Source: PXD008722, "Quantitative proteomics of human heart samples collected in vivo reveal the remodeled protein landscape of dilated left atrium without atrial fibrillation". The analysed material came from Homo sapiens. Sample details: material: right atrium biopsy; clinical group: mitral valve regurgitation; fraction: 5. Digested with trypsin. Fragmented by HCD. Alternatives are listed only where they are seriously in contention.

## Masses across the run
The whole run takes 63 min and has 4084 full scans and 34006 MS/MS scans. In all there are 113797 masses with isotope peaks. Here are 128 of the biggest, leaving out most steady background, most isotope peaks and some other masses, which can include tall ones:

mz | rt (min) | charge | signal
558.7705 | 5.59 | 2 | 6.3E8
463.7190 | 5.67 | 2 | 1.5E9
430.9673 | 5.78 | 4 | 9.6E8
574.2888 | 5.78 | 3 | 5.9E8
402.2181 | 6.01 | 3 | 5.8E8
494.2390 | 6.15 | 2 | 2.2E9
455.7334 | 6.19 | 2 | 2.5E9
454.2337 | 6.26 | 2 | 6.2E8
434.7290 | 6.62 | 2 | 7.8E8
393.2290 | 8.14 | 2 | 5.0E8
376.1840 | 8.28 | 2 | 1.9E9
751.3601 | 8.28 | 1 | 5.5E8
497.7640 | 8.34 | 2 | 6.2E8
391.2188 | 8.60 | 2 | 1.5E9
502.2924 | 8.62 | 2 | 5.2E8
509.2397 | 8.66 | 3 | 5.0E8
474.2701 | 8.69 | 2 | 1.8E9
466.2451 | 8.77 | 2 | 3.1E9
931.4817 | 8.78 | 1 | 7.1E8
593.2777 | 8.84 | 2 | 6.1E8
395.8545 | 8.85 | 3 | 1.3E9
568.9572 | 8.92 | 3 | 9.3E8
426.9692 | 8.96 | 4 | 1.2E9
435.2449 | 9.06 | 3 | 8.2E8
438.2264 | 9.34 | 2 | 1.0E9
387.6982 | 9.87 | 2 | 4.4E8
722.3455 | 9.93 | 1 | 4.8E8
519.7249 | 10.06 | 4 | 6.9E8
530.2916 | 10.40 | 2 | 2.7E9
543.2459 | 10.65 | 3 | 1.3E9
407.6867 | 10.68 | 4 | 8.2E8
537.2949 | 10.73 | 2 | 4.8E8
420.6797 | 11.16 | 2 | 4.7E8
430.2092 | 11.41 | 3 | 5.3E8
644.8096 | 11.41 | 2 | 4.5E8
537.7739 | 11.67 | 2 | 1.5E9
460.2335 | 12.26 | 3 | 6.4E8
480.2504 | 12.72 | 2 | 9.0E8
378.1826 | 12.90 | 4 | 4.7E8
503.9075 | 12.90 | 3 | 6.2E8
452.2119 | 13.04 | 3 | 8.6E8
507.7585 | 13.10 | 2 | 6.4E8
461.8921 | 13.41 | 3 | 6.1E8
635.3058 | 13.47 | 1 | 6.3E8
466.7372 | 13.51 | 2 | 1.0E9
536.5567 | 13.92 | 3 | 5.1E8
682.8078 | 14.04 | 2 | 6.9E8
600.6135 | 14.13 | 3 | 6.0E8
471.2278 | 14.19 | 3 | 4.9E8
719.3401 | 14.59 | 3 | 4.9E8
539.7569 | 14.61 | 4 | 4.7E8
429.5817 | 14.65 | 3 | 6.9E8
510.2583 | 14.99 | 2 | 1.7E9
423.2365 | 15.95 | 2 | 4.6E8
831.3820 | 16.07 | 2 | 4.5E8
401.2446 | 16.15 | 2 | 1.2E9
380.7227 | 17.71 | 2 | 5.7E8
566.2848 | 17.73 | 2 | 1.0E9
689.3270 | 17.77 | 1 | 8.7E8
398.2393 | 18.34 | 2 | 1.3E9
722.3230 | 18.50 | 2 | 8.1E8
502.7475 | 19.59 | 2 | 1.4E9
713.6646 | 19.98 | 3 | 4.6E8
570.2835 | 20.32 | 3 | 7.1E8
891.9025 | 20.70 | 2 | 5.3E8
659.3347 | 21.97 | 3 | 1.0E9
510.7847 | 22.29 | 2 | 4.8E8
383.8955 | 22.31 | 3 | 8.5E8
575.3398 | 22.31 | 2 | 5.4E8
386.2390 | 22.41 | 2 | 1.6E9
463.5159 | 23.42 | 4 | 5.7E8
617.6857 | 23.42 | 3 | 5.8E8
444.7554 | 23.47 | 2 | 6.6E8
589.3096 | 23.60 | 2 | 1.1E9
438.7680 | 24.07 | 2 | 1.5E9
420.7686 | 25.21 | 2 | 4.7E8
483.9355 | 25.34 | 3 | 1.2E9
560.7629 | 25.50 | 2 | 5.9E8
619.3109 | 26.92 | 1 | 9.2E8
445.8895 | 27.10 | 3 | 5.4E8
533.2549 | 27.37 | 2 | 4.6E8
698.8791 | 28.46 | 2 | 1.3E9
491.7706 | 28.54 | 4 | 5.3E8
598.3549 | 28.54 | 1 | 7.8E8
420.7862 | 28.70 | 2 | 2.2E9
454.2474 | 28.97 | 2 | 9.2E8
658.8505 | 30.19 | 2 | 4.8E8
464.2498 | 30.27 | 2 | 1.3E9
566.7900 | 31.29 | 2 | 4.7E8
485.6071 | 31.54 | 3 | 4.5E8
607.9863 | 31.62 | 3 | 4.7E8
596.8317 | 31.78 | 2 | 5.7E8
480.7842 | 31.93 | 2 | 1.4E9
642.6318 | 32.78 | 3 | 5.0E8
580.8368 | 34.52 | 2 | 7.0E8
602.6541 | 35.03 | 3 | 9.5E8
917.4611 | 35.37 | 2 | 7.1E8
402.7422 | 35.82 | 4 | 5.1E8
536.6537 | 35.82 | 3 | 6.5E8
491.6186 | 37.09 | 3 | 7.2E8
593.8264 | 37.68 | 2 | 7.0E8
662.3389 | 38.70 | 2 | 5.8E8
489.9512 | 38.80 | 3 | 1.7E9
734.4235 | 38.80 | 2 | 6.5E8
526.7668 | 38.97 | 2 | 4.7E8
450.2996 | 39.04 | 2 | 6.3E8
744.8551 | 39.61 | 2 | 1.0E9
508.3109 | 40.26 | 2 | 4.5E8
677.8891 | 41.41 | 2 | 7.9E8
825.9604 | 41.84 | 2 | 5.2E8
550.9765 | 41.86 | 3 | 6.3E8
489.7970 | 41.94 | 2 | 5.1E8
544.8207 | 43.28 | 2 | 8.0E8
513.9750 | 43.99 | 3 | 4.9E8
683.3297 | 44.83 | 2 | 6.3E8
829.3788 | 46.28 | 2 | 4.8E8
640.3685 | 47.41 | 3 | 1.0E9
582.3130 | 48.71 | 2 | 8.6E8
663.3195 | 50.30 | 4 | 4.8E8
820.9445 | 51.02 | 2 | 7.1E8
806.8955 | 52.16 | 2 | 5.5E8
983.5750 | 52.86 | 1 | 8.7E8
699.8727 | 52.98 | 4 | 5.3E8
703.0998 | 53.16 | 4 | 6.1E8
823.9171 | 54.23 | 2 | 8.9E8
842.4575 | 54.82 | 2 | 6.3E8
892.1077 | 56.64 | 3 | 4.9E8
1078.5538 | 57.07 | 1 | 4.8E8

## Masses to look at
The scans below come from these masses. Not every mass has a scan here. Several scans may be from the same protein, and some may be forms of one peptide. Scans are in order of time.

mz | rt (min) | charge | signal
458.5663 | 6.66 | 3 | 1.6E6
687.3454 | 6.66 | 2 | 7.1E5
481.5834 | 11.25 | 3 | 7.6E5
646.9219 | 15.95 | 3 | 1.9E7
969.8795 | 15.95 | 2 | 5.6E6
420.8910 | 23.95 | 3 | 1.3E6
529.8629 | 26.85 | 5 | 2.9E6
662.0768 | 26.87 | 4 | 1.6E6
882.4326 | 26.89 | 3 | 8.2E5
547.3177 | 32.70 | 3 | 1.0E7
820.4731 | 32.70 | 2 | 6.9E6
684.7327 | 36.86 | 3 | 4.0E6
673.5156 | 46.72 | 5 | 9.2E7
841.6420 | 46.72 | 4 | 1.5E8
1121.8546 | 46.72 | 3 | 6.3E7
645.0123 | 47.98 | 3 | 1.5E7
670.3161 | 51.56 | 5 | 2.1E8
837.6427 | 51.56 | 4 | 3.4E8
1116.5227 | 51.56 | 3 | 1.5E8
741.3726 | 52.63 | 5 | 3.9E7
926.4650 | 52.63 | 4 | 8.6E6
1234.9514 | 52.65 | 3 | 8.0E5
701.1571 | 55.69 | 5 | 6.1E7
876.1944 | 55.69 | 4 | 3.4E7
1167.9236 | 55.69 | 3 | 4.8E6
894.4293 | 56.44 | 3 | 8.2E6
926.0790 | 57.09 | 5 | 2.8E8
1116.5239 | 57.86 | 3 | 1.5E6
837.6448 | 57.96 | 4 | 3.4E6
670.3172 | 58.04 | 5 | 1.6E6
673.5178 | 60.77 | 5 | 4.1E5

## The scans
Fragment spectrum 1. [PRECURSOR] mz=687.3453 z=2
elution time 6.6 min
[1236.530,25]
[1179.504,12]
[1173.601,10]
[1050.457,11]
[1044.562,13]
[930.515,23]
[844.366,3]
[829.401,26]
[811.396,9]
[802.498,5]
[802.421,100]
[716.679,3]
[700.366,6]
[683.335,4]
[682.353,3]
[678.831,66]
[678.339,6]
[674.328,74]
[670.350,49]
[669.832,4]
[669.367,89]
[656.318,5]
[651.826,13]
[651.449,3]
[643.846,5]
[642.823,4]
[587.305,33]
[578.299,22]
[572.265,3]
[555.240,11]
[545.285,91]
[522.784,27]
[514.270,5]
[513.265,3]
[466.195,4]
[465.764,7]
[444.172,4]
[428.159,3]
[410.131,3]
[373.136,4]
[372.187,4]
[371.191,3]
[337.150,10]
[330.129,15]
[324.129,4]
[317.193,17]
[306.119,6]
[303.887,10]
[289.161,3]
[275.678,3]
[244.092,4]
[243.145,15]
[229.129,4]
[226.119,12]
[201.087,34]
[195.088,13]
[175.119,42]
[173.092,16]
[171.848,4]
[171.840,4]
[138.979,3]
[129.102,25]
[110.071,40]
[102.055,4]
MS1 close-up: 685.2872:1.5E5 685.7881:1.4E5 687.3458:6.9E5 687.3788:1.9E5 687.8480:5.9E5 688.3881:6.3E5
Ions assigned: 175.119 y1 +R, 545.285 y4 +PLC(+57.02), 674.328 y5 +E, 802.421 y6 +K, 930.515 y7 +K, 465.764 y7++, 1044.562 y8 +N, 522.784 y8++, 1173.601 y9 +E, 587.305 y9++, 651.826 y10++ +E, 201.087 b2 +AE, 330.129 b3 +E, 444.172 b4 +N, 572.265 b5 +K, 700.366 b6 +K, 829.401 b7 +E, 656.318 y5-H2O, 514.270 y8-NH3++, 578.299 y9-H2O++, 642.823 y10-H2O++, 555.240 b5-NH3, 682.353 b6-H2O, 683.335 b6-NH3, 811.396 b7-H2O, 173.092 a2, 678.339 parent-H2O++, 678.831 parent-NH3++, 243.145 int. NK, 244.092 int. EN, 372.187 int. ENK, 373.136 int. EEN, 102.055 imm. E
Putative peptide: AEENKKEPLC(+57.02)R
Estimated probability: 99%

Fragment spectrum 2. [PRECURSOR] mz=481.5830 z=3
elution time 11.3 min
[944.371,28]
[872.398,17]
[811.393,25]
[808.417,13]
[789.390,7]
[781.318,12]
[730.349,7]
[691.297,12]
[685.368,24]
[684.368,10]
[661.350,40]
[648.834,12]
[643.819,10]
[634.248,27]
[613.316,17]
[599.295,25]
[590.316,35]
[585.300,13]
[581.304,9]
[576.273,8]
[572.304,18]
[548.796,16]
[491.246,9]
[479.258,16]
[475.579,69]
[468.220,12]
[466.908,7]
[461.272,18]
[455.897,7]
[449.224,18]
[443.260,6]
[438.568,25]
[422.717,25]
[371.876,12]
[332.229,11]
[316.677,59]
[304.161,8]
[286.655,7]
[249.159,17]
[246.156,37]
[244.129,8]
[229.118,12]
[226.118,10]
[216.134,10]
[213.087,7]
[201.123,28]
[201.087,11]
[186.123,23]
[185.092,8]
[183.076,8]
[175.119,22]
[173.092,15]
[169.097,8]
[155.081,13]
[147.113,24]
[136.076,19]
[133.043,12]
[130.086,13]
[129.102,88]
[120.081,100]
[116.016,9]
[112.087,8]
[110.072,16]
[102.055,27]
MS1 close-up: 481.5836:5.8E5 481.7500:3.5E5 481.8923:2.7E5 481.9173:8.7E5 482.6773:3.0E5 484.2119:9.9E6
Ions assigned: 175.119 y1 +R, 246.156 y2 +A, 316.677 y5++ +RTE, 422.717 y7++ +PD, 479.258 y8++ +L, 371.876 y9+++ +R, 438.568 y11+++ +AE, 201.087 b2 +EA, 811.393 b7, 599.295 b10++ +RTE, 730.349 y6-NH3, 548.796 y9-NH3++, 613.316 y10-NH3++, 648.834 y11-NH3++, 183.076 b2-H2O, 468.220 b4-H2O, 581.304 b5-H2O, 102.055 a1, 173.092 a2, 475.579 parent-H2O+++, 112.087 imm. R-NH3
Putative peptide: EAERLPDRTEAR
Estimated probability: 99%

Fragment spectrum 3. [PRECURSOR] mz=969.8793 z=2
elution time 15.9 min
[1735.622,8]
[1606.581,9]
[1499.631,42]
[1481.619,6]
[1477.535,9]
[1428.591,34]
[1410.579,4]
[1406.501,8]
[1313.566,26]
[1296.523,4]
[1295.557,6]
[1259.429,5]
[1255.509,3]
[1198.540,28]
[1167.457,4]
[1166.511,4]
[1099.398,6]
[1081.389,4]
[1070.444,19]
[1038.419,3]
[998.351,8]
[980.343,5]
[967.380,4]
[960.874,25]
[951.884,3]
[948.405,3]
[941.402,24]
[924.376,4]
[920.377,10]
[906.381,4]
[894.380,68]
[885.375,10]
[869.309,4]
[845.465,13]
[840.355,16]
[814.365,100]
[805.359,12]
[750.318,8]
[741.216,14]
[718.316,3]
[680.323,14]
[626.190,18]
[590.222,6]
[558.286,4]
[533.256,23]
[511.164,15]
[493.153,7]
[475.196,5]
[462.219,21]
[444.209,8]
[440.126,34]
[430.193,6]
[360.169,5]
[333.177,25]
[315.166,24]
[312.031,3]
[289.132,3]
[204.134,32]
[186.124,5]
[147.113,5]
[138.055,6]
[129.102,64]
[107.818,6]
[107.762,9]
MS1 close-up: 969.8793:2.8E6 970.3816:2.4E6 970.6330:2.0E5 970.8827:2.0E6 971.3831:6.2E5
Ions assigned: 147.113 y1 +K, 204.134 y2 +G, 333.177 y3 +E, 462.219 y4 +E, 533.256 y5 +A, 680.323 y6 +F, 840.355 y7 +C(+57.02), 941.402 y8 +T, 1070.444 y9 +E, 1198.540 y10 +K, 1313.566 y11 +D, 1428.591 y12 +D, 1499.631 y13 +A, 750.318 y13++, 814.365 y14++ +K, 894.380 y15++ +C(+57.02), 312.031 b2 +C(+47.98)C(+57.02), 440.126 b3 +K, 511.164 b4 +A, 626.190 b5 +D, 741.216 b6 +D, 869.309 b7 +K, 998.351 b8 +E, 1099.398 b9 +T, 1259.429 b10 +C(+57.02), 1406.501 b11 +F, 1477.535 b12 +A, 1606.581 b13 +E, 1735.622 b14 +E, 129.102 y1-H2O, 186.124 y2-H2O, 315.166 y3-H2O, 444.209 y4-H2O, 924.376 y8-NH3, 1295.557 y11-H2O, 1410.579 y12-H2O, 1481.619 y13-H2O, 805.359 y14-H2O++, 885.375 y15-H2O++, 493.153 b4-H2O, 980.343 b8-H2O, 1081.389 b9-H2O, 960.874 parent-H2O++, 289.132 int. C(+57.02)K, 360.169 int. C(+57.02)KA, 430.193 int. KADD, 475.196 int. C(+57.02)KAD
Putative peptide: C(+47.98)C(+57.02)KADDKETC(+57.02)FAEEGK
Estimated probability: 90%

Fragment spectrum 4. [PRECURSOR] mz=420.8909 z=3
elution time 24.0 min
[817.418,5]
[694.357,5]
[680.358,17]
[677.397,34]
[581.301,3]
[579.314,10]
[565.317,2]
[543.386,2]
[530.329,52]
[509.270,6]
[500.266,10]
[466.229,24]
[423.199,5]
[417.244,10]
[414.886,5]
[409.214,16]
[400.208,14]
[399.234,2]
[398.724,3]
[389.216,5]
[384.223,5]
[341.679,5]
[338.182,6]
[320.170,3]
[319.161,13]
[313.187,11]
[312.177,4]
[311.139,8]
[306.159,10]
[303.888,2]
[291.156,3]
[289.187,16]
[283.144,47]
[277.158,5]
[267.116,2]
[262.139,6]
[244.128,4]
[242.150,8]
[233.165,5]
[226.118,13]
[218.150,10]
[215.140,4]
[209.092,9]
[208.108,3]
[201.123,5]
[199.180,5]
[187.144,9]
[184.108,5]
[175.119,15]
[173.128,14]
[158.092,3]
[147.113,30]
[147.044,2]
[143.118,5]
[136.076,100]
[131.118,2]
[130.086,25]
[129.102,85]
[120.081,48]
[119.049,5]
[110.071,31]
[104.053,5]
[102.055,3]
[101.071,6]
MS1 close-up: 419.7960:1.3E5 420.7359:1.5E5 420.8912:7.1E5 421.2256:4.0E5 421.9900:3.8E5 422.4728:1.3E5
Ions assigned: 147.113 y1 +K, 262.139 y2 +D, 319.161 y3 +G, 466.229 y4 +F, 579.314 y5 +L, 680.358 y6 +T, 817.418 y7 +H, 409.214 y7++, 509.270 y9++ +SL, 244.128 b2 +DK, 581.301 b5 +SLH, 291.156 b5++, 341.679 b6++ +T, 500.266 b9++ +LFG, 129.102 y1-H2O, 130.086 y1-NH3, 400.208 y7-H2O++, 226.118 b2-H2O, 389.216 b7-H2O++, 414.886 parent-H2O+++, 320.170 int. SLH-H2O, 338.182 int. SLH, 110.071 imm. H, 120.081 imm. F
Putative peptide: DKSLHTLFGDK
Estimated probability: 99%

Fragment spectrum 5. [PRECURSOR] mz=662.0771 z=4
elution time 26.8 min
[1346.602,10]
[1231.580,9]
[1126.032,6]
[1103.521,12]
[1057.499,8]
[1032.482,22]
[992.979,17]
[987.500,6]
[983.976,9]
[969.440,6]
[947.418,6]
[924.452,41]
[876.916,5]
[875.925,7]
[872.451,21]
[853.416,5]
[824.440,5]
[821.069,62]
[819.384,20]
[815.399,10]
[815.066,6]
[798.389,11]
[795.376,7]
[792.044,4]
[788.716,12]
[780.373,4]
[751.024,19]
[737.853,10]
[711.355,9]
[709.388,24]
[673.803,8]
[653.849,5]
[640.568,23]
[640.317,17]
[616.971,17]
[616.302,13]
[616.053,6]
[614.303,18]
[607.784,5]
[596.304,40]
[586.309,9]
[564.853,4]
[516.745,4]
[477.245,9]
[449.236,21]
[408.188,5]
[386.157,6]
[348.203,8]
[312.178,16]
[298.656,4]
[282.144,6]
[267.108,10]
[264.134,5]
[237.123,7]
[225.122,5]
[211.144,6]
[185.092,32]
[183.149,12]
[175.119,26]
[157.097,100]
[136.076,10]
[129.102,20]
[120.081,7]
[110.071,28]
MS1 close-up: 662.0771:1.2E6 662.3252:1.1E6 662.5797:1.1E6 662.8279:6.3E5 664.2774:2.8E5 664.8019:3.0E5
Ions assigned: 175.119 y1 +R, 312.178 y2 +H, 449.236 y3 +H, 225.122 y3++, 596.304 y4 +F, 298.656 y4++, 709.388 y5 +I, 872.451 y6 +Y, 1032.482 y7 +C(+57.02), 516.745 y7++, 1103.521 y8 +A, 1231.580 y9 +Q, 1346.602 y10 +D, 673.803 y10++, 737.853 y11++ +K, 819.384 y12++ +Y, 875.925 y13++ +L, 924.452 y14++ +P, 992.979 y15++ +H, 1057.499 y16++ +E, 1126.032 y17++ +H, 751.024 y17+++, 788.716 y18+++ +L, 821.069 y19+++ +P, 616.053 y19++++, 853.416 y20+++ +P, 640.317 y20++++, 185.092 b2 +SP, 282.144 b3 +P, 798.389 b7, 607.784 y9-NH3++, 983.976 y15-H2O++, 264.134 b3-H2O, 780.373 b7-H2O, 157.097 a2, 183.149 int. PL-CO, 211.144 int. PL, 267.108 int. HE, 348.203 int. PLH, 477.245 int. PLHE, 614.303 int. PLHEH, 711.355 int. PPLHEH, 110.071 imm. H, 120.081 imm. F, 136.076 imm. Y, 616.302 y19++++ isotope, 640.568 y20++++ isotope
Putative peptide: SPPLHEHPLYKDQAC(+57.02)YIFHHR
Estimated probability: 99%

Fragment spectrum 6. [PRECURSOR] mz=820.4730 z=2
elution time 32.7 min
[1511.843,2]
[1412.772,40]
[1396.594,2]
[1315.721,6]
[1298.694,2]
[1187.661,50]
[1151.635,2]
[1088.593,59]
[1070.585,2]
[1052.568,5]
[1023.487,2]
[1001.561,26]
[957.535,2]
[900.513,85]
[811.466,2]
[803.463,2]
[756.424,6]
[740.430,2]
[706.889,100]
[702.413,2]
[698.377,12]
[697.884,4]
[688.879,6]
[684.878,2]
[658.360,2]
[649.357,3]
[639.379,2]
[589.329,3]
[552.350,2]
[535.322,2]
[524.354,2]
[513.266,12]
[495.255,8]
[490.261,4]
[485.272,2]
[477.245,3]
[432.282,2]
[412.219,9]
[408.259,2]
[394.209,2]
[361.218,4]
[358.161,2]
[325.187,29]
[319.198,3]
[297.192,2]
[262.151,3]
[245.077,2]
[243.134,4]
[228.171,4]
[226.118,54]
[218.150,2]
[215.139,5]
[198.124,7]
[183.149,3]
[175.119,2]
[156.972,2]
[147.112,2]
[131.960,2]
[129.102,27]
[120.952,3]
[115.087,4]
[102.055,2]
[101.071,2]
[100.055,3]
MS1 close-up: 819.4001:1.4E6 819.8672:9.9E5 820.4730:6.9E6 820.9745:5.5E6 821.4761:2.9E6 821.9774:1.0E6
Ions assigned: 175.119 y1 +R, 262.151 y2 +S, 361.218 y3 +V, 490.261 y4 +E, 589.329 y5 +V, 702.413 y6 +L, 803.463 y7 +T, 900.513 y8 +P, 1001.561 y9 +T, 1088.593 y10 +S, 1187.661 y11 +V, 1315.721 y12 +Q, 658.360 y12++, 1412.772 y13 +P, 706.889 y13++, 1511.843 y14 +V, 756.424 y14++, 228.171 b2 +KV, 552.350 b5 +PQV, 639.379 b6 +S, 740.430 b7 +T, 1070.585 y10-H2O, 1298.694 y12-NH3, 649.357 y12-H2O++, 697.884 y13-H2O++, 698.377 y13-NH3++, 535.322 b5-NH3, 524.354 a5, 811.466 parent-H2O++, 198.124 int. PQ-CO, 215.139 int. TL, 226.118 int. PQ, 325.187 int. VPQ, 412.219 int. PQVS, 513.266 int. PQVST, 101.071 imm. Q, 102.055 imm. E
Putative peptide: KVPQVSTPTLVEVSR
Estimated probability: 99%

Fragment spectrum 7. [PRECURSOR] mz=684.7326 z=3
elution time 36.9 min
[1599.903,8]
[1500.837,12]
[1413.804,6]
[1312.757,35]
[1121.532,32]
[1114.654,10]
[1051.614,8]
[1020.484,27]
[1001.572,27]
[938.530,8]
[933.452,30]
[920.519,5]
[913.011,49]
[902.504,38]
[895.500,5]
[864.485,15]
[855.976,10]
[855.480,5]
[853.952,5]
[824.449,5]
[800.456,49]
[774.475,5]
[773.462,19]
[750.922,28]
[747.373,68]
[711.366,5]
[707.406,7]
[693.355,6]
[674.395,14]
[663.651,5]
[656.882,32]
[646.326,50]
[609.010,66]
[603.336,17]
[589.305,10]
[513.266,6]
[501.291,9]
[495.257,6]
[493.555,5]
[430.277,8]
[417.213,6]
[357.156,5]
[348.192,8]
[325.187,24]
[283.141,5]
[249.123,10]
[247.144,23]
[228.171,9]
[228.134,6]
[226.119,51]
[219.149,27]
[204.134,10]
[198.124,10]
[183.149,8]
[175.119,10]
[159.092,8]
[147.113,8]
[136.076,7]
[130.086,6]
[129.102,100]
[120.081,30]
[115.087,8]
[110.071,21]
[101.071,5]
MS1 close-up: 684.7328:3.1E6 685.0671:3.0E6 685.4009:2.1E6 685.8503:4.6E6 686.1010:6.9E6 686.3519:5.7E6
Against scan 6, the neutral mass is about 412.24 Da heavier. The peaks in common include scan 6's b2. Shifted by that mass: that scan's b6 to 1051.614 (b10 here), y2 to 674.395 (y6 here), y3 to 773.462 (y7 here), y4 to 902.504 (y8 here), y5 to 1001.572 (y9 here).
Ions assigned: 147.113 y1 +K, 204.134 y2 +G, 674.395 y6, 773.462 y7 +V, 902.504 y8 +E, 1001.572 y9 +V, 501.291 y9++, 1114.654 y10 +L, 1312.757 y12 +PT, 656.882 y12++, 1413.804 y13 +T, 707.406 y13++, 1500.837 y14 +S, 750.922 y14++, 1599.903 y15 +V, 800.456 y15++, 864.485 y16++ +Q, 913.011 y17++ +P, 609.010 y17+++, 228.171 b2 +KV, 938.530 b9, 1051.614 b10 +L, 129.102 y1-H2O, 130.086 y1-NH3, 855.480 y16-H2O++, 855.976 y16-NH3++, 920.519 b9-H2O, 325.187 int. VPQ, 513.266 int. PQVST, 101.071 imm. Q
Putative peptide: KVPQVSTPTLVEVSRNLGK
Estimated probability: 99%
Likely also present: VFTSWTGGGAAASR [z=2] - 175.119 y1, 247.144 b2, 348.192 b3, 589.305 y7, 646.326 y8, 747.373 y9, 933.452 y10, 1020.484 y11, 1121.532 y12

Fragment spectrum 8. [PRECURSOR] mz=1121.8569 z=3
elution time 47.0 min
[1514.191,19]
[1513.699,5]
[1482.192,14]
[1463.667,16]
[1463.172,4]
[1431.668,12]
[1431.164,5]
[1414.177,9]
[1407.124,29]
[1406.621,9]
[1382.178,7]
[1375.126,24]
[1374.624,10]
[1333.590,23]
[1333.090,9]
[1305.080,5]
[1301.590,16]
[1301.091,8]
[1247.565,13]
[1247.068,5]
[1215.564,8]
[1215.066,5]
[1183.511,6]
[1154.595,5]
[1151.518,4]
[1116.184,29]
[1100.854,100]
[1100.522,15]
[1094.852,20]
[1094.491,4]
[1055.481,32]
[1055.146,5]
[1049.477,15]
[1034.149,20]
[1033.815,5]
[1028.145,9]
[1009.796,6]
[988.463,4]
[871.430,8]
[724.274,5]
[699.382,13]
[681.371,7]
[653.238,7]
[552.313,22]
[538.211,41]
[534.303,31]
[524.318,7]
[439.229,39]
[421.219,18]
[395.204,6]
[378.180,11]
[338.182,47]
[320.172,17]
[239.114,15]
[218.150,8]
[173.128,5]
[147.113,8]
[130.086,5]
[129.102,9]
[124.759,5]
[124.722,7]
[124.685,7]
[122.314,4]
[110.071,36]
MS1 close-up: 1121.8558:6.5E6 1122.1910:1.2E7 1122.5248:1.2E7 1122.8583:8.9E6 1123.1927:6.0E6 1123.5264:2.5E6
Ions assigned: 147.113 y1 +K, 218.150 y2 +A, 378.180 y3 +C(+57.02), 538.211 y4 +C(+57.02), 653.238 y5 +D, 724.274 y6 +A, 1247.068 y21++, 1333.090 y23++ +GD, 1406.621 y24++ +F, 1463.172 y25++ +L, 1513.699 y26++ +T, 1055.146 y27+++ +H, 338.182 b3 +SLH, 439.229 b4 +T, 552.313 b5 +L, 699.382 b6 +F, 871.430 b8 +GD, 129.102 y1-H2O, 130.086 y1-NH3, 1215.066 y21-CH4SO++, 1301.091 y23-CH4SO++, 1374.624 y24-CH4SO++, 1431.164 y25-CH4SO++, 320.172 b3-H2O, 421.219 b4-H2O, 534.303 b5-H2O, 681.371 b6-H2O, 173.128 a2, 524.318 a5, 1100.522 parent-CH4SO+++, 1116.184 parent-NH3+++, 239.114 int. HT, 110.071 imm. H, 1215.564 y21-CH4SO++ isotope, 1247.565 y21++ isotope, 1301.590 y23-CH4SO++ isotope, 1333.590 y23++ isotope, 1375.126 y24-CH4SO++ isotope, 1407.124 y24++ isotope, 1431.668 y25-CH4SO++ isotope
Putative peptide: SLHTLFGDKLC(+57.02)TVATLRETYGEM(+15.99)ADC(+57.02)C(+57.02)AK
Estimated probability: 90%

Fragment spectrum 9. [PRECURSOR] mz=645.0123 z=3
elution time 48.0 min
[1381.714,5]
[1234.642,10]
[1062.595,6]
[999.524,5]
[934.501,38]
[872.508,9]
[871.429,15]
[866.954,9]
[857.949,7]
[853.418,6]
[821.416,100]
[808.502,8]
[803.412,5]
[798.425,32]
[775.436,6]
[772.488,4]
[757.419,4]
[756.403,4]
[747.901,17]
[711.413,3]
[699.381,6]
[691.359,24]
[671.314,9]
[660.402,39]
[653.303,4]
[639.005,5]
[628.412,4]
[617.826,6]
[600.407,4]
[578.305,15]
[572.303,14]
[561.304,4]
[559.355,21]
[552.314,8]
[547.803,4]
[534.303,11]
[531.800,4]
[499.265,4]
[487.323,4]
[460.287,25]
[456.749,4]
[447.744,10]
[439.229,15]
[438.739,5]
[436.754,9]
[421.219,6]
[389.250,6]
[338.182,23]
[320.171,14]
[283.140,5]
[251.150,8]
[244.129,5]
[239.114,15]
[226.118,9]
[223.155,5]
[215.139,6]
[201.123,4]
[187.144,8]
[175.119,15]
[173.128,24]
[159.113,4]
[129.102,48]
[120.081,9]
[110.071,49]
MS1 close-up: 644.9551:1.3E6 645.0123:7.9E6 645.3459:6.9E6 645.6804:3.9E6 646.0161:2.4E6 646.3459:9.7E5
Ions assigned: no assignments
Putative peptide: no reliable match

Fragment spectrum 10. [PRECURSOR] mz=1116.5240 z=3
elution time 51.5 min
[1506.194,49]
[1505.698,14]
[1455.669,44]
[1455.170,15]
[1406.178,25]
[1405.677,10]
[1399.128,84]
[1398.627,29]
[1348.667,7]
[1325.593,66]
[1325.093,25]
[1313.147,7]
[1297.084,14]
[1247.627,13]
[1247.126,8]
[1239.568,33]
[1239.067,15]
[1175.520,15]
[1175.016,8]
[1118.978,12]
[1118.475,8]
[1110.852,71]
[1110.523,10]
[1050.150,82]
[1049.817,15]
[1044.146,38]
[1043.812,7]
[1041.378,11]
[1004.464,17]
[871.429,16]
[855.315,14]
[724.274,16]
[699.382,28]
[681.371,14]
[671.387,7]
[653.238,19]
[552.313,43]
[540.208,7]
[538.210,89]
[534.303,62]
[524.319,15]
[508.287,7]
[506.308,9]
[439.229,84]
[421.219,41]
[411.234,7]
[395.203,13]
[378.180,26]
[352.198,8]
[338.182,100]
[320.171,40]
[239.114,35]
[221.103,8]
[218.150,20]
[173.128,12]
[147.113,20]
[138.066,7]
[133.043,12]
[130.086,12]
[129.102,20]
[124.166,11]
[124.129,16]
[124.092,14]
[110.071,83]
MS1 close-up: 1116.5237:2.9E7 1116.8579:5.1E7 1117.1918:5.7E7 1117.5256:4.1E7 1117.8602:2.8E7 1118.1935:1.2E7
Relative to scan 8, the neutral mass is about 16.00 Da lighter. The peaks in common include that scan's b6, b8, y1, y2, y3, y4, y5 and y6. Moved by the same mass, divided by the ion's charge: that scan's y21++ to 1239.067, y23++ to 1325.093, y24++ to 1398.627, y25++ to 1455.170, y26++ to 1505.698.
Ions assigned: 147.113 y1 +K, 218.150 y2 +A, 378.180 y3 +C(+57.02), 538.210 y4 +C(+57.02), 653.238 y5 +D, 724.274 y6 +A, 855.315 y7 +M, 1041.378 y9 +GE, 1118.475 y19++, 1175.016 y20++ +L, 1239.067 y21++ +K, 1325.093 y23++ +GD, 1398.627 y24++ +F, 1455.170 y25++ +L, 1505.698 y26++ +T, 1049.817 y27+++ +H, 338.182 b3 +SLH, 439.229 b4 +T, 552.313 b5 +L, 699.382 b6 +F, 871.429 b8 +GD, 1247.126 b22++, 1405.677 b25++ +MAD, 129.102 y1-H2O, 130.086 y1-NH3, 320.171 b3-H2O, 421.219 b4-H2O, 534.303 b5-H2O, 681.371 b6-H2O, 173.128 a2, 411.234 a4, 524.319 a5, 671.387 a6, 1110.523 parent-H2O+++, 1110.852 parent-NH3+++, 221.103 int. HT-H2O, 239.114 int. HT, 352.198 int. LHT, 110.071 imm. H, 133.043 imm. C(cam), 1118.978 y19++ isotope, 1175.520 y20++ isotope, 1239.568 y21++ isotope, 1247.627 b22++ isotope, 1325.593 y23++ isotope, 1399.128 y24++ isotope, 1406.178 b25++ isotope, 1455.669 y25++ isotope
Putative peptide: SLHTLFGDKLC(+57.02)TVATLRETYGEMADC(+57.02)C(+57.02)AK
Estimated probability: 99%

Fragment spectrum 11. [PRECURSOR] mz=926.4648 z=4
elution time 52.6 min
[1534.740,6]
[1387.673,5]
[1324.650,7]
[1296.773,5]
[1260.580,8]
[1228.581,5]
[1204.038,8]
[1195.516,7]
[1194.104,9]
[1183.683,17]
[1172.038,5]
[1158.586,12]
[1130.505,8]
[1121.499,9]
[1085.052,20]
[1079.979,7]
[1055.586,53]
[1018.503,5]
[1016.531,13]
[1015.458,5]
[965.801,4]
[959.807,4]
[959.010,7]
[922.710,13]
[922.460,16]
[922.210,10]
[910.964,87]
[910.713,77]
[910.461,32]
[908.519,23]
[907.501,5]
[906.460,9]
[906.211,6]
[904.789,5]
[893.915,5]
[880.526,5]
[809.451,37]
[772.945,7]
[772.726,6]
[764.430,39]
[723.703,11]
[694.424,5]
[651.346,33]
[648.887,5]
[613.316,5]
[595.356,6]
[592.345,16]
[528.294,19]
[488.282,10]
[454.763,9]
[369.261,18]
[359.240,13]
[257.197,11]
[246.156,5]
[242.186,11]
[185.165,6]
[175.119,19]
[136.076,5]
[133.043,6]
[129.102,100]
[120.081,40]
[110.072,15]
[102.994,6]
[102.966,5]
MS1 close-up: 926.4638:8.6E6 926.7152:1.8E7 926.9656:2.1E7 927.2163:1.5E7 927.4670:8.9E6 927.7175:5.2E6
Ions assigned: 175.119 y1 +R, 246.156 y2 +A, 359.240 y3 +I, 488.282 y4 +E, 651.346 y5 +Y, 764.430 y6 +L, 1055.586 y8 +KY, 528.294 y8++, 1183.683 y9 +K, 592.345 y9++, 1296.773 y10 +L, 648.887 y10++, 772.945 y12++ +TF, 959.010 y15++ +NEE, 1016.531 y16++ +D, 1085.052 y17++ +H, 723.703 y17+++, 1158.586 y18++ +F, 772.726 y18+++, 1194.104 y19++ +A, 369.261 b3 +LVR, 595.356 b5 +PE, 694.424 b6 +V, 809.451 b7 +D, 908.519 b8 +V, 454.763 b8++, 1387.673 b12, 1534.740 b13 +F, 893.915 b15++ +HD, 1015.458 b17++ +NE, 1079.979 b18++ +E, 1130.505 b19++ +T, 1204.038 b20++ +F, 1260.580 b21++ +L, 910.461 y7-NH3, 1121.499 b19-H2O++, 1195.516 b20-NH3++, 185.165 a2, 880.526 a8, 922.210 parent-NH3++++, 242.186 int. LK, 257.197 int. KK, 110.072 imm. H, 120.081 imm. F, 133.043 imm. C(cam), 136.076 imm. Y, 922.460 parent-NH3++++ isotope, 922.710 parent-NH3++++ 2nd isotope
Putative peptide: LVRPEVDVM(+15.99)C(+57.02)TAFHDNEETFLKKYLYEIAR
Estimated probability: 99%

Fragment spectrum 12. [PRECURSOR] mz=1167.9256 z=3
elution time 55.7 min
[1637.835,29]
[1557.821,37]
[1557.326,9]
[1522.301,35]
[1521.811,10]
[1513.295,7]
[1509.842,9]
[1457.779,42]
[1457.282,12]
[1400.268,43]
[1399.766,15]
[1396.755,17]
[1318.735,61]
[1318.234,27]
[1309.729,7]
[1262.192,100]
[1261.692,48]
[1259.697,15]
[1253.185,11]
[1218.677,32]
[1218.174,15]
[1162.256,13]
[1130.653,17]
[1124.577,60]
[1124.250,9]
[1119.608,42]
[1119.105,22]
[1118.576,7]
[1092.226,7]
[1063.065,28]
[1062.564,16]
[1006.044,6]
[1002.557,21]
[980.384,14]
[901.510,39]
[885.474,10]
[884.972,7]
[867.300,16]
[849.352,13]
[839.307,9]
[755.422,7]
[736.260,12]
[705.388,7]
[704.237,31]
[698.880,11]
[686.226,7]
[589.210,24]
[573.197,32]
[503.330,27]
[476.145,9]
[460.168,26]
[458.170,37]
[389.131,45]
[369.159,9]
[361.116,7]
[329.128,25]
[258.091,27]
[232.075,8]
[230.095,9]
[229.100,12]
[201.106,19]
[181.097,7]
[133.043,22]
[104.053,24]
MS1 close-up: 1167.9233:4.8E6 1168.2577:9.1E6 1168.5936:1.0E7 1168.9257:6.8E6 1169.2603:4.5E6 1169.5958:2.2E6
Ions assigned: 503.330 y4, 705.388 y6 +SD, 901.510 y8 +PV, 1002.557 y9 +T, 1130.653 y10 +K, 1259.697 y11 +E, 1396.755 y12 +H, 698.880 y12++, 1509.842 y13 +L, 755.422 y13++, 884.972 y15++ +C(+57.02)V, 1062.564 y18++ +NQL, 1119.105 y19++ +L, 1218.174 y21++ +VV, 1261.692 y22++ +S, 1318.234 y23++ +L, 1399.766 y24++ +Y, 1457.282 y25++ +D, 1521.811 y26++ +E, 1557.326 y27++ +A, 1124.250 y29+++ +PC(+57.02), 229.100 b2 +MP, 389.131 b3 +C(+57.02), 460.168 b4 +A, 589.210 b5 +E, 704.237 b6 +D, 867.300 b7 +Y, 980.384 b8 +L, 1253.185 y22-NH3++, 1309.729 y23-NH3++, 1513.295 y26-NH3++, 686.226 b6-H2O, 201.106 a2, 839.307 a7, 1162.256 parent-NH3+++, 230.095 int. PC(+57.02)-CO, 232.075 int. C(+57.02)A, 258.091 int. PC(+57.02), 329.128 int. PC(+57.02)A, 361.116 int. C(+57.02)AE, 458.170 int. PC(+57.02)AE, 476.145 int. C(+57.02)AED, 573.197 int. PC(+57.02)AED, 736.260 int. PC(+57.02)AEDY, 104.053 imm. M, 133.043 imm. C(cam), 885.474 y15++ isotope, 1063.065 y18++ isotope, 1119.608 y19++ isotope, 1218.677 y21++ isotope, 1262.192 y22++ isotope, 1318.735 y23++ isotope, 1400.268 y24++ isotope
Putative peptide: MPC(+57.02)AEDYLSVVLNQLC(+57.02)VLHEKTPVSDRVTK
Estimated probability: 99%

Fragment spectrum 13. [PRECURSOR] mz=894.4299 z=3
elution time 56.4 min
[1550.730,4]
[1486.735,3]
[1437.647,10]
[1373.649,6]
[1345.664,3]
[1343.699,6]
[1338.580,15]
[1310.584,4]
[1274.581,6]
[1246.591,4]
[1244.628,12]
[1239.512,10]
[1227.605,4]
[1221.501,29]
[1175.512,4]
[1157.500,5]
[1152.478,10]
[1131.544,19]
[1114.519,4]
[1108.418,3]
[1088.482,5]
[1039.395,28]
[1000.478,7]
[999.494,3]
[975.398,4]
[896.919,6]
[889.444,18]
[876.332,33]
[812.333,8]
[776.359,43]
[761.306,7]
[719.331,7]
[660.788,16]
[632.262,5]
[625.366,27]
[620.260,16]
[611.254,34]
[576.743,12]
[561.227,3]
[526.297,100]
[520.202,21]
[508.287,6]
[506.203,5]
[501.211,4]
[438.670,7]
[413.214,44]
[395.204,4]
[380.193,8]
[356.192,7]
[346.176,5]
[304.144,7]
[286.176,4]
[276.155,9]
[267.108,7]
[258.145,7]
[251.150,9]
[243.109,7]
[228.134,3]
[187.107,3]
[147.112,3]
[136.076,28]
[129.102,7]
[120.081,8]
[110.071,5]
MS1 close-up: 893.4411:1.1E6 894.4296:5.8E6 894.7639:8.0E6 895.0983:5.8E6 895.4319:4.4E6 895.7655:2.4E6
Ions assigned: 147.112 y1 +K, 276.155 y2 +E, 413.214 y3 +H, 526.297 y4 +L, 625.366 y5 +V, 776.359 y6 +C(+47.98), 889.444 y7 +L, 1131.544 y9 +NQ, 1244.628 y10 +L, 1343.699 y11 +V, 304.144 b2 +RM(+15.99), 561.227 b4 +PC(+57.02), 632.262 b5 +A, 761.306 b6 +E, 876.332 b7 +D, 438.670 b7++, 1039.395 b8 +Y, 520.202 b8++, 1152.478 b9 +L, 576.743 b9++, 1239.512 b10 +S, 620.260 b10++, 1338.580 b11 +V, 1437.647 b12 +V, 719.331 b12++, 1550.730 b13 +L, 896.919 b15++ +NQ, 129.102 y1-H2O, 258.145 y2-H2O, 395.204 y3-H2O, 508.287 y4-H2O, 999.494 y8-H2O, 1000.478 y8-NH3, 1114.519 y9-NH3, 1227.605 y10-NH3, 812.333 b7-CH4SO, 975.398 b8-CH4SO, 1088.482 b9-CH4SO, 1175.512 b10-CH4SO, 1221.501 b10-H2O, 611.254 b10-H2O++, 1274.581 b11-CH4SO, 660.788 b11-H2O++, 1373.649 b12-CH4SO, 1486.735 b13-CH4SO, 1310.584 a11, 187.107 int. SV, 228.134 int. LN, 243.109 int. NQ, 251.150 int. LH, 267.108 int. HE, 286.176 int. SVV, 356.192 int. LNQ, 380.193 int. LHE, 501.211 int. C(+47.98)VLH, 110.071 imm. H, 136.076 imm. Y
Putative peptide: RM(+15.99)PC(+57.02)AEDYLSVVLNQLC(+47.98)VLHEK
Estimated probability: 90%

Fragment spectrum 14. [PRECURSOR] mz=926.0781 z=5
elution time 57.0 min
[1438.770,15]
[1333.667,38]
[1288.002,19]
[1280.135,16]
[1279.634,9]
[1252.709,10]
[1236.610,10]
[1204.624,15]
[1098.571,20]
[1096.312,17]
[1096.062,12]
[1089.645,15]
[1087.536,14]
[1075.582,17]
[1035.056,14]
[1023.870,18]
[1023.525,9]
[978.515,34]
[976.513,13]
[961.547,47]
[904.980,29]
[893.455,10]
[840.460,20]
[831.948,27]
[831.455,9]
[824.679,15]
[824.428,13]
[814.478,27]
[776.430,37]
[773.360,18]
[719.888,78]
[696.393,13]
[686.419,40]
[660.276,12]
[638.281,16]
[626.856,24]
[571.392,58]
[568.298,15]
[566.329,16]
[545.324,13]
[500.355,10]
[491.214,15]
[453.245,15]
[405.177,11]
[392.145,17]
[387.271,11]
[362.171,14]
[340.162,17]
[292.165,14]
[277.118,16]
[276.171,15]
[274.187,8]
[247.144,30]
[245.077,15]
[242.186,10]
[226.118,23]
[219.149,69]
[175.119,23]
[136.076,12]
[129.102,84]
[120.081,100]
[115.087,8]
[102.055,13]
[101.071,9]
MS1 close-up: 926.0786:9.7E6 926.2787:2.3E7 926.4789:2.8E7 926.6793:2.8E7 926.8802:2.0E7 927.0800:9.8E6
Ions assigned: 175.119 y1 +R, 274.187 y2 +V, 387.271 y3 +L, 500.355 y4 +L, 571.392 y5 +A, 686.419 y6 +N(+0.98), 814.478 y7 +Q, 961.547 y8 +F, 1089.645 y9 +K, 545.324 y9++, 1252.709 y10 +Y, 626.856 y10++, 1438.770 y12 +GE, 719.888 y12++, 776.430 y13++ +L, 840.460 y14++ +Q, 904.980 y15++ +E, 978.515 y16++ +F, 1035.056 y17++ +L, 1236.610 y20++ +NC(+57.02)E, 1023.525 y25+++, 1098.571 y27+++ +PQ, 247.144 b2 +VF, 362.171 b3 +D, 491.214 b4 +E, 638.281 b5 +F, 976.513 b8 +KPL, 1075.582 b9 +V, 1204.624 b10 +E, 1333.667 b11 +E, 893.455 b15++, 1279.634 b21++, 831.455 y14-H2O++, 831.948 y14-NH3++, 219.149 a2, 226.118 int. PQ, 242.186 int. IK, 245.077 int. DE, 276.171 int. FK, 277.118 int. EF, 292.165 int. YK, 340.162 int. PQN, 392.145 int. FDE, 405.177 int. FEQ, 453.245 int. PQNL, 566.329 int. PQNLI, 568.298 int. PLVEE, 101.071 imm. Q, 102.055 imm. E, 120.081 imm. F, 136.076 imm. Y, 1280.135 b21++ isotope
Putative peptide: VFDEFKPLVEEPQNLIKQNC(+57.02)ELFEQLGEYKFQN(+0.98)ALLVR
Estimated probability: 99%

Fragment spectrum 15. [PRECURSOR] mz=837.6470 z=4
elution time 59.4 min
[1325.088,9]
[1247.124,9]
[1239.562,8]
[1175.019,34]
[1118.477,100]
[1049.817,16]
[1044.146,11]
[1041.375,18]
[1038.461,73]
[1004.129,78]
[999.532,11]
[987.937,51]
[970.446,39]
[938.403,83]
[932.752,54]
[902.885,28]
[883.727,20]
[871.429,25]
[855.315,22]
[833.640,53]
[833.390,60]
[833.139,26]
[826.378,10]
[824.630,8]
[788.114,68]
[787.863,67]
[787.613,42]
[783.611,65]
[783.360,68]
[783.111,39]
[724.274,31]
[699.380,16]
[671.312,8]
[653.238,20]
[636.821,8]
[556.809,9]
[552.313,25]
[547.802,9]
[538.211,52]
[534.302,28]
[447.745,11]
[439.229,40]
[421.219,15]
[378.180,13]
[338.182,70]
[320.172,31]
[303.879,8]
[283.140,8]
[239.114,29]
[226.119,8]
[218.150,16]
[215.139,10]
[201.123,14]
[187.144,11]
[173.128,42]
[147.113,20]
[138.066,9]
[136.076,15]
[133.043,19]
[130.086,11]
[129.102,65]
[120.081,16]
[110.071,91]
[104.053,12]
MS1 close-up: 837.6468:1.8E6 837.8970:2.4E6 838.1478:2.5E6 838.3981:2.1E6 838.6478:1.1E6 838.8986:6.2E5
Same neutral mass as scan 10, in a different charge state, but 8 min later. Shared peaks include that scan's y5, y6, y7, y9, y19++, y20++, y23++ and y27+++.
Ions assigned: 147.113 y1 +K, 218.150 y2 +A, 378.180 y3 +C(+57.02), 538.211 y4 +C(+57.02), 653.238 y5 +D, 724.274 y6 +A, 855.315 y7 +M, 1041.375 y9 +GE, 902.885 y15++, 938.403 y16++ +A, 987.937 y17++ +V, 1038.461 y18++ +T, 1118.477 y19++ +C(+57.02), 1175.019 y20++ +L, 826.378 y21+++ +K, 1325.088 y23++ +GD, 883.727 y23+++, 932.752 y24+++ +F, 970.446 y25+++ +L, 1004.129 y26+++ +T, 1049.817 y27+++ +H, 787.613 y27++++, 201.123 b2 +SL, 338.182 b3 +H, 439.229 b4 +T, 552.313 b5 +L, 699.380 b6 +F, 871.429 b8 +GD, 999.532 b9 +K, 556.809 b10++ +L, 636.821 b11++ +C(+57.02), 1247.124 b22++, 1044.146 b27+++, 129.102 y1-H2O, 130.086 y1-NH3, 320.172 b3-H2O, 421.219 b4-H2O, 534.302 b5-H2O, 547.802 b10-H2O++, 173.128 a2, 833.139 parent-H2O++++, 833.390 parent-NH3++++, 187.144 int. TL-CO, 215.139 int. TL, 239.114 int. HT, 104.053 imm. M, 110.071 imm. H, 120.081 imm. F, 133.043 imm. C(cam), 136.076 imm. Y, 787.863 y27++++ isotope, 788.114 y27++++ 2nd isotope, 833.640 parent-NH3++++ isotope
Putative peptide: SLHTLFGDKLC(+57.02)TVATLRETYGEMADC(+57.02)C(+57.02)AK
Estimated probability: 99%

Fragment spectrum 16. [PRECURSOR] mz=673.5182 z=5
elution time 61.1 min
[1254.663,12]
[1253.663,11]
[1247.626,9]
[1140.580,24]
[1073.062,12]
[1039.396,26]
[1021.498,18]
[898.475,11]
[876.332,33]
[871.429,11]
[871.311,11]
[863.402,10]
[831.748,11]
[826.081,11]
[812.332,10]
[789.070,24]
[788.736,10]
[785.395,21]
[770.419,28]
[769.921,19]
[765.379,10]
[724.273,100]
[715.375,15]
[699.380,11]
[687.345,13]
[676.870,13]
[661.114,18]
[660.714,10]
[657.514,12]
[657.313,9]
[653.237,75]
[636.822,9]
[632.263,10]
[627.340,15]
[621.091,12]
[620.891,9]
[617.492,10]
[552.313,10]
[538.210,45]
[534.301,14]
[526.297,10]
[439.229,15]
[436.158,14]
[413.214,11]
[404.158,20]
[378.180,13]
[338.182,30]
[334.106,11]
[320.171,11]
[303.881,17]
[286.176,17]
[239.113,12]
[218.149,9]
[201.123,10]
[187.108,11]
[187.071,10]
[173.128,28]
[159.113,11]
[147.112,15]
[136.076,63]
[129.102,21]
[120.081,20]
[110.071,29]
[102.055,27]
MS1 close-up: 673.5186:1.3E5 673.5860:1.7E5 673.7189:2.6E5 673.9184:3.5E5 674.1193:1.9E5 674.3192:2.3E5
Same neutral mass as scan 8, at another charge, but 14 min later. The peaks in common include scan 8's b6, b8, y1, y2, y3, y4, y5 and y6.
Ions assigned: 147.112 y1 +K, 218.149 y2 +A, 378.180 y3 +C(+57.02), 538.210 y4 +C(+57.02), 653.237 y5 +D, 724.273 y6 +A, 871.311 y7 +M(+15.99), 436.158 y7++, 201.123 b2 +SL, 338.182 b3 +H, 439.229 b4 +T, 552.313 b5 +L, 699.380 b6 +F, 871.429 b8 +GD, 636.822 b11++ +KLC(+57.02), 687.345 b12++ +T, 715.375 b19+++, 788.736 b21+++ +YG, 831.748 b22+++ +E, 129.102 y1-H2O, 404.158 y7-CH4SO++, 320.171 b3-H2O, 534.301 b5-H2O, 173.128 a2, 660.714 parent-CH4SO^5, 187.071 int. GE, 239.113 int. HT, 286.176 int. ATL, 334.106 int. GEM(+15.99), 102.055 imm. E, 110.071 imm. H, 120.081 imm. F, 136.076 imm. Y, 789.070 b21+++ isotope
Putative peptide: SLHTLFGDKLC(+57.02)TVATLRETYGEM(+15.99)ADC(+57.02)C(+57.02)AK
Estimated probability: 99%

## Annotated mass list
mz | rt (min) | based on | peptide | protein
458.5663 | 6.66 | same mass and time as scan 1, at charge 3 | AEENKKEPLC(+57.02)R | UBFD1
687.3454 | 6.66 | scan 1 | AEENKKEPLC(+57.02)R | UBFD1
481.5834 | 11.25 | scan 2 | EAERLPDRTEAR | MAP1A
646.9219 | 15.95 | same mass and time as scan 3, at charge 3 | C(+47.98)C(+57.02)KADDKETC(+57.02)FAEEGK | ALB
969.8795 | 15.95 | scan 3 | C(+47.98)C(+57.02)KADDKETC(+57.02)FAEEGK | ALB
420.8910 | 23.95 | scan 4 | DKSLHTLFGDK | ALB
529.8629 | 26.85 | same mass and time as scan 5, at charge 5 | SPPLHEHPLYKDQAC(+57.02)YIFHHR | MRPL37
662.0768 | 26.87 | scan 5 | SPPLHEHPLYKDQAC(+57.02)YIFHHR | MRPL37
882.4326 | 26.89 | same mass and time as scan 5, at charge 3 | SPPLHEHPLYKDQAC(+57.02)YIFHHR | MRPL37
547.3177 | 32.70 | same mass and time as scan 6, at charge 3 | KVPQVSTPTLVEVSR | ALB
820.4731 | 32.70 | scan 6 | KVPQVSTPTLVEVSR | ALB
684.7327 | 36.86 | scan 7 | KVPQVSTPTLVEVSRNLGK | ALB
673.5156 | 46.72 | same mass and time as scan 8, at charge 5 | SLHTLFGDKLC(+57.02)TVATLRETYGEM(+15.99)ADC(+57.02)C(+57.02)AK | ALB
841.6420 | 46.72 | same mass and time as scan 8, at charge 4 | SLHTLFGDKLC(+57.02)TVATLRETYGEM(+15.99)ADC(+57.02)C(+57.02)AK | ALB
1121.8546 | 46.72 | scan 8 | SLHTLFGDKLC(+57.02)TVATLRETYGEM(+15.99)ADC(+57.02)C(+57.02)AK | ALB
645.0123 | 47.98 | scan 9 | not assigned | -
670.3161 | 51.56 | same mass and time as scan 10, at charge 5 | SLHTLFGDKLC(+57.02)TVATLRETYGEMADC(+57.02)C(+57.02)AK | ALB
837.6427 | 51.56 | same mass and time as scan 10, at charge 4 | SLHTLFGDKLC(+57.02)TVATLRETYGEMADC(+57.02)C(+57.02)AK | ALB
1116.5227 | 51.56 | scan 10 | SLHTLFGDKLC(+57.02)TVATLRETYGEMADC(+57.02)C(+57.02)AK | ALB
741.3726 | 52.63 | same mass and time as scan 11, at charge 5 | LVRPEVDVM(+15.99)C(+57.02)TAFHDNEETFLKKYLYEIAR | ALB
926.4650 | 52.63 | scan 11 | LVRPEVDVM(+15.99)C(+57.02)TAFHDNEETFLKKYLYEIAR | ALB
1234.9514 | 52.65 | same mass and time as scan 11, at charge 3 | LVRPEVDVM(+15.99)C(+57.02)TAFHDNEETFLKKYLYEIAR | ALB
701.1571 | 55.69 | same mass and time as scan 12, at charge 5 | MPC(+57.02)AEDYLSVVLNQLC(+57.02)VLHEKTPVSDRVTK | ALB
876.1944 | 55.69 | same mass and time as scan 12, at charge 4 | MPC(+57.02)AEDYLSVVLNQLC(+57.02)VLHEKTPVSDRVTK | ALB
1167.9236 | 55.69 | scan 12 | MPC(+57.02)AEDYLSVVLNQLC(+57.02)VLHEKTPVSDRVTK | ALB
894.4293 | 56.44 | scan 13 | RM(+15.99)PC(+57.02)AEDYLSVVLNQLC(+47.98)VLHEK | ALB
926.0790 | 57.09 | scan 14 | VFDEFKPLVEEPQNLIKQNC(+57.02)ELFEQLGEYKFQN(+0.98)ALLVR | ALB
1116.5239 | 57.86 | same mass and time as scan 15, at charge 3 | SLHTLFGDKLC(+57.02)TVATLRETYGEMADC(+57.02)C(+57.02)AK | ALB
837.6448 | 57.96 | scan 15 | SLHTLFGDKLC(+57.02)TVATLRETYGEMADC(+57.02)C(+57.02)AK | ALB
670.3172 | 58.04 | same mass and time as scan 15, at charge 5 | SLHTLFGDKLC(+57.02)TVATLRETYGEMADC(+57.02)C(+57.02)AK | ALB
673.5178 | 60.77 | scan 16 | SLHTLFGDKLC(+57.02)TVATLRETYGEM(+15.99)ADC(+57.02)C(+57.02)AK | ALB

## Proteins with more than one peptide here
- Scans 3, 4, 6, 7, 8, 10, 11, 12, 13, 14, 15 and 16: 9 peptides of Albumin (ALB, P02768). These scans cover residues 87-117, 139-168, 397-434, 438-456, 469-499 and 582-597 of its 609 residues.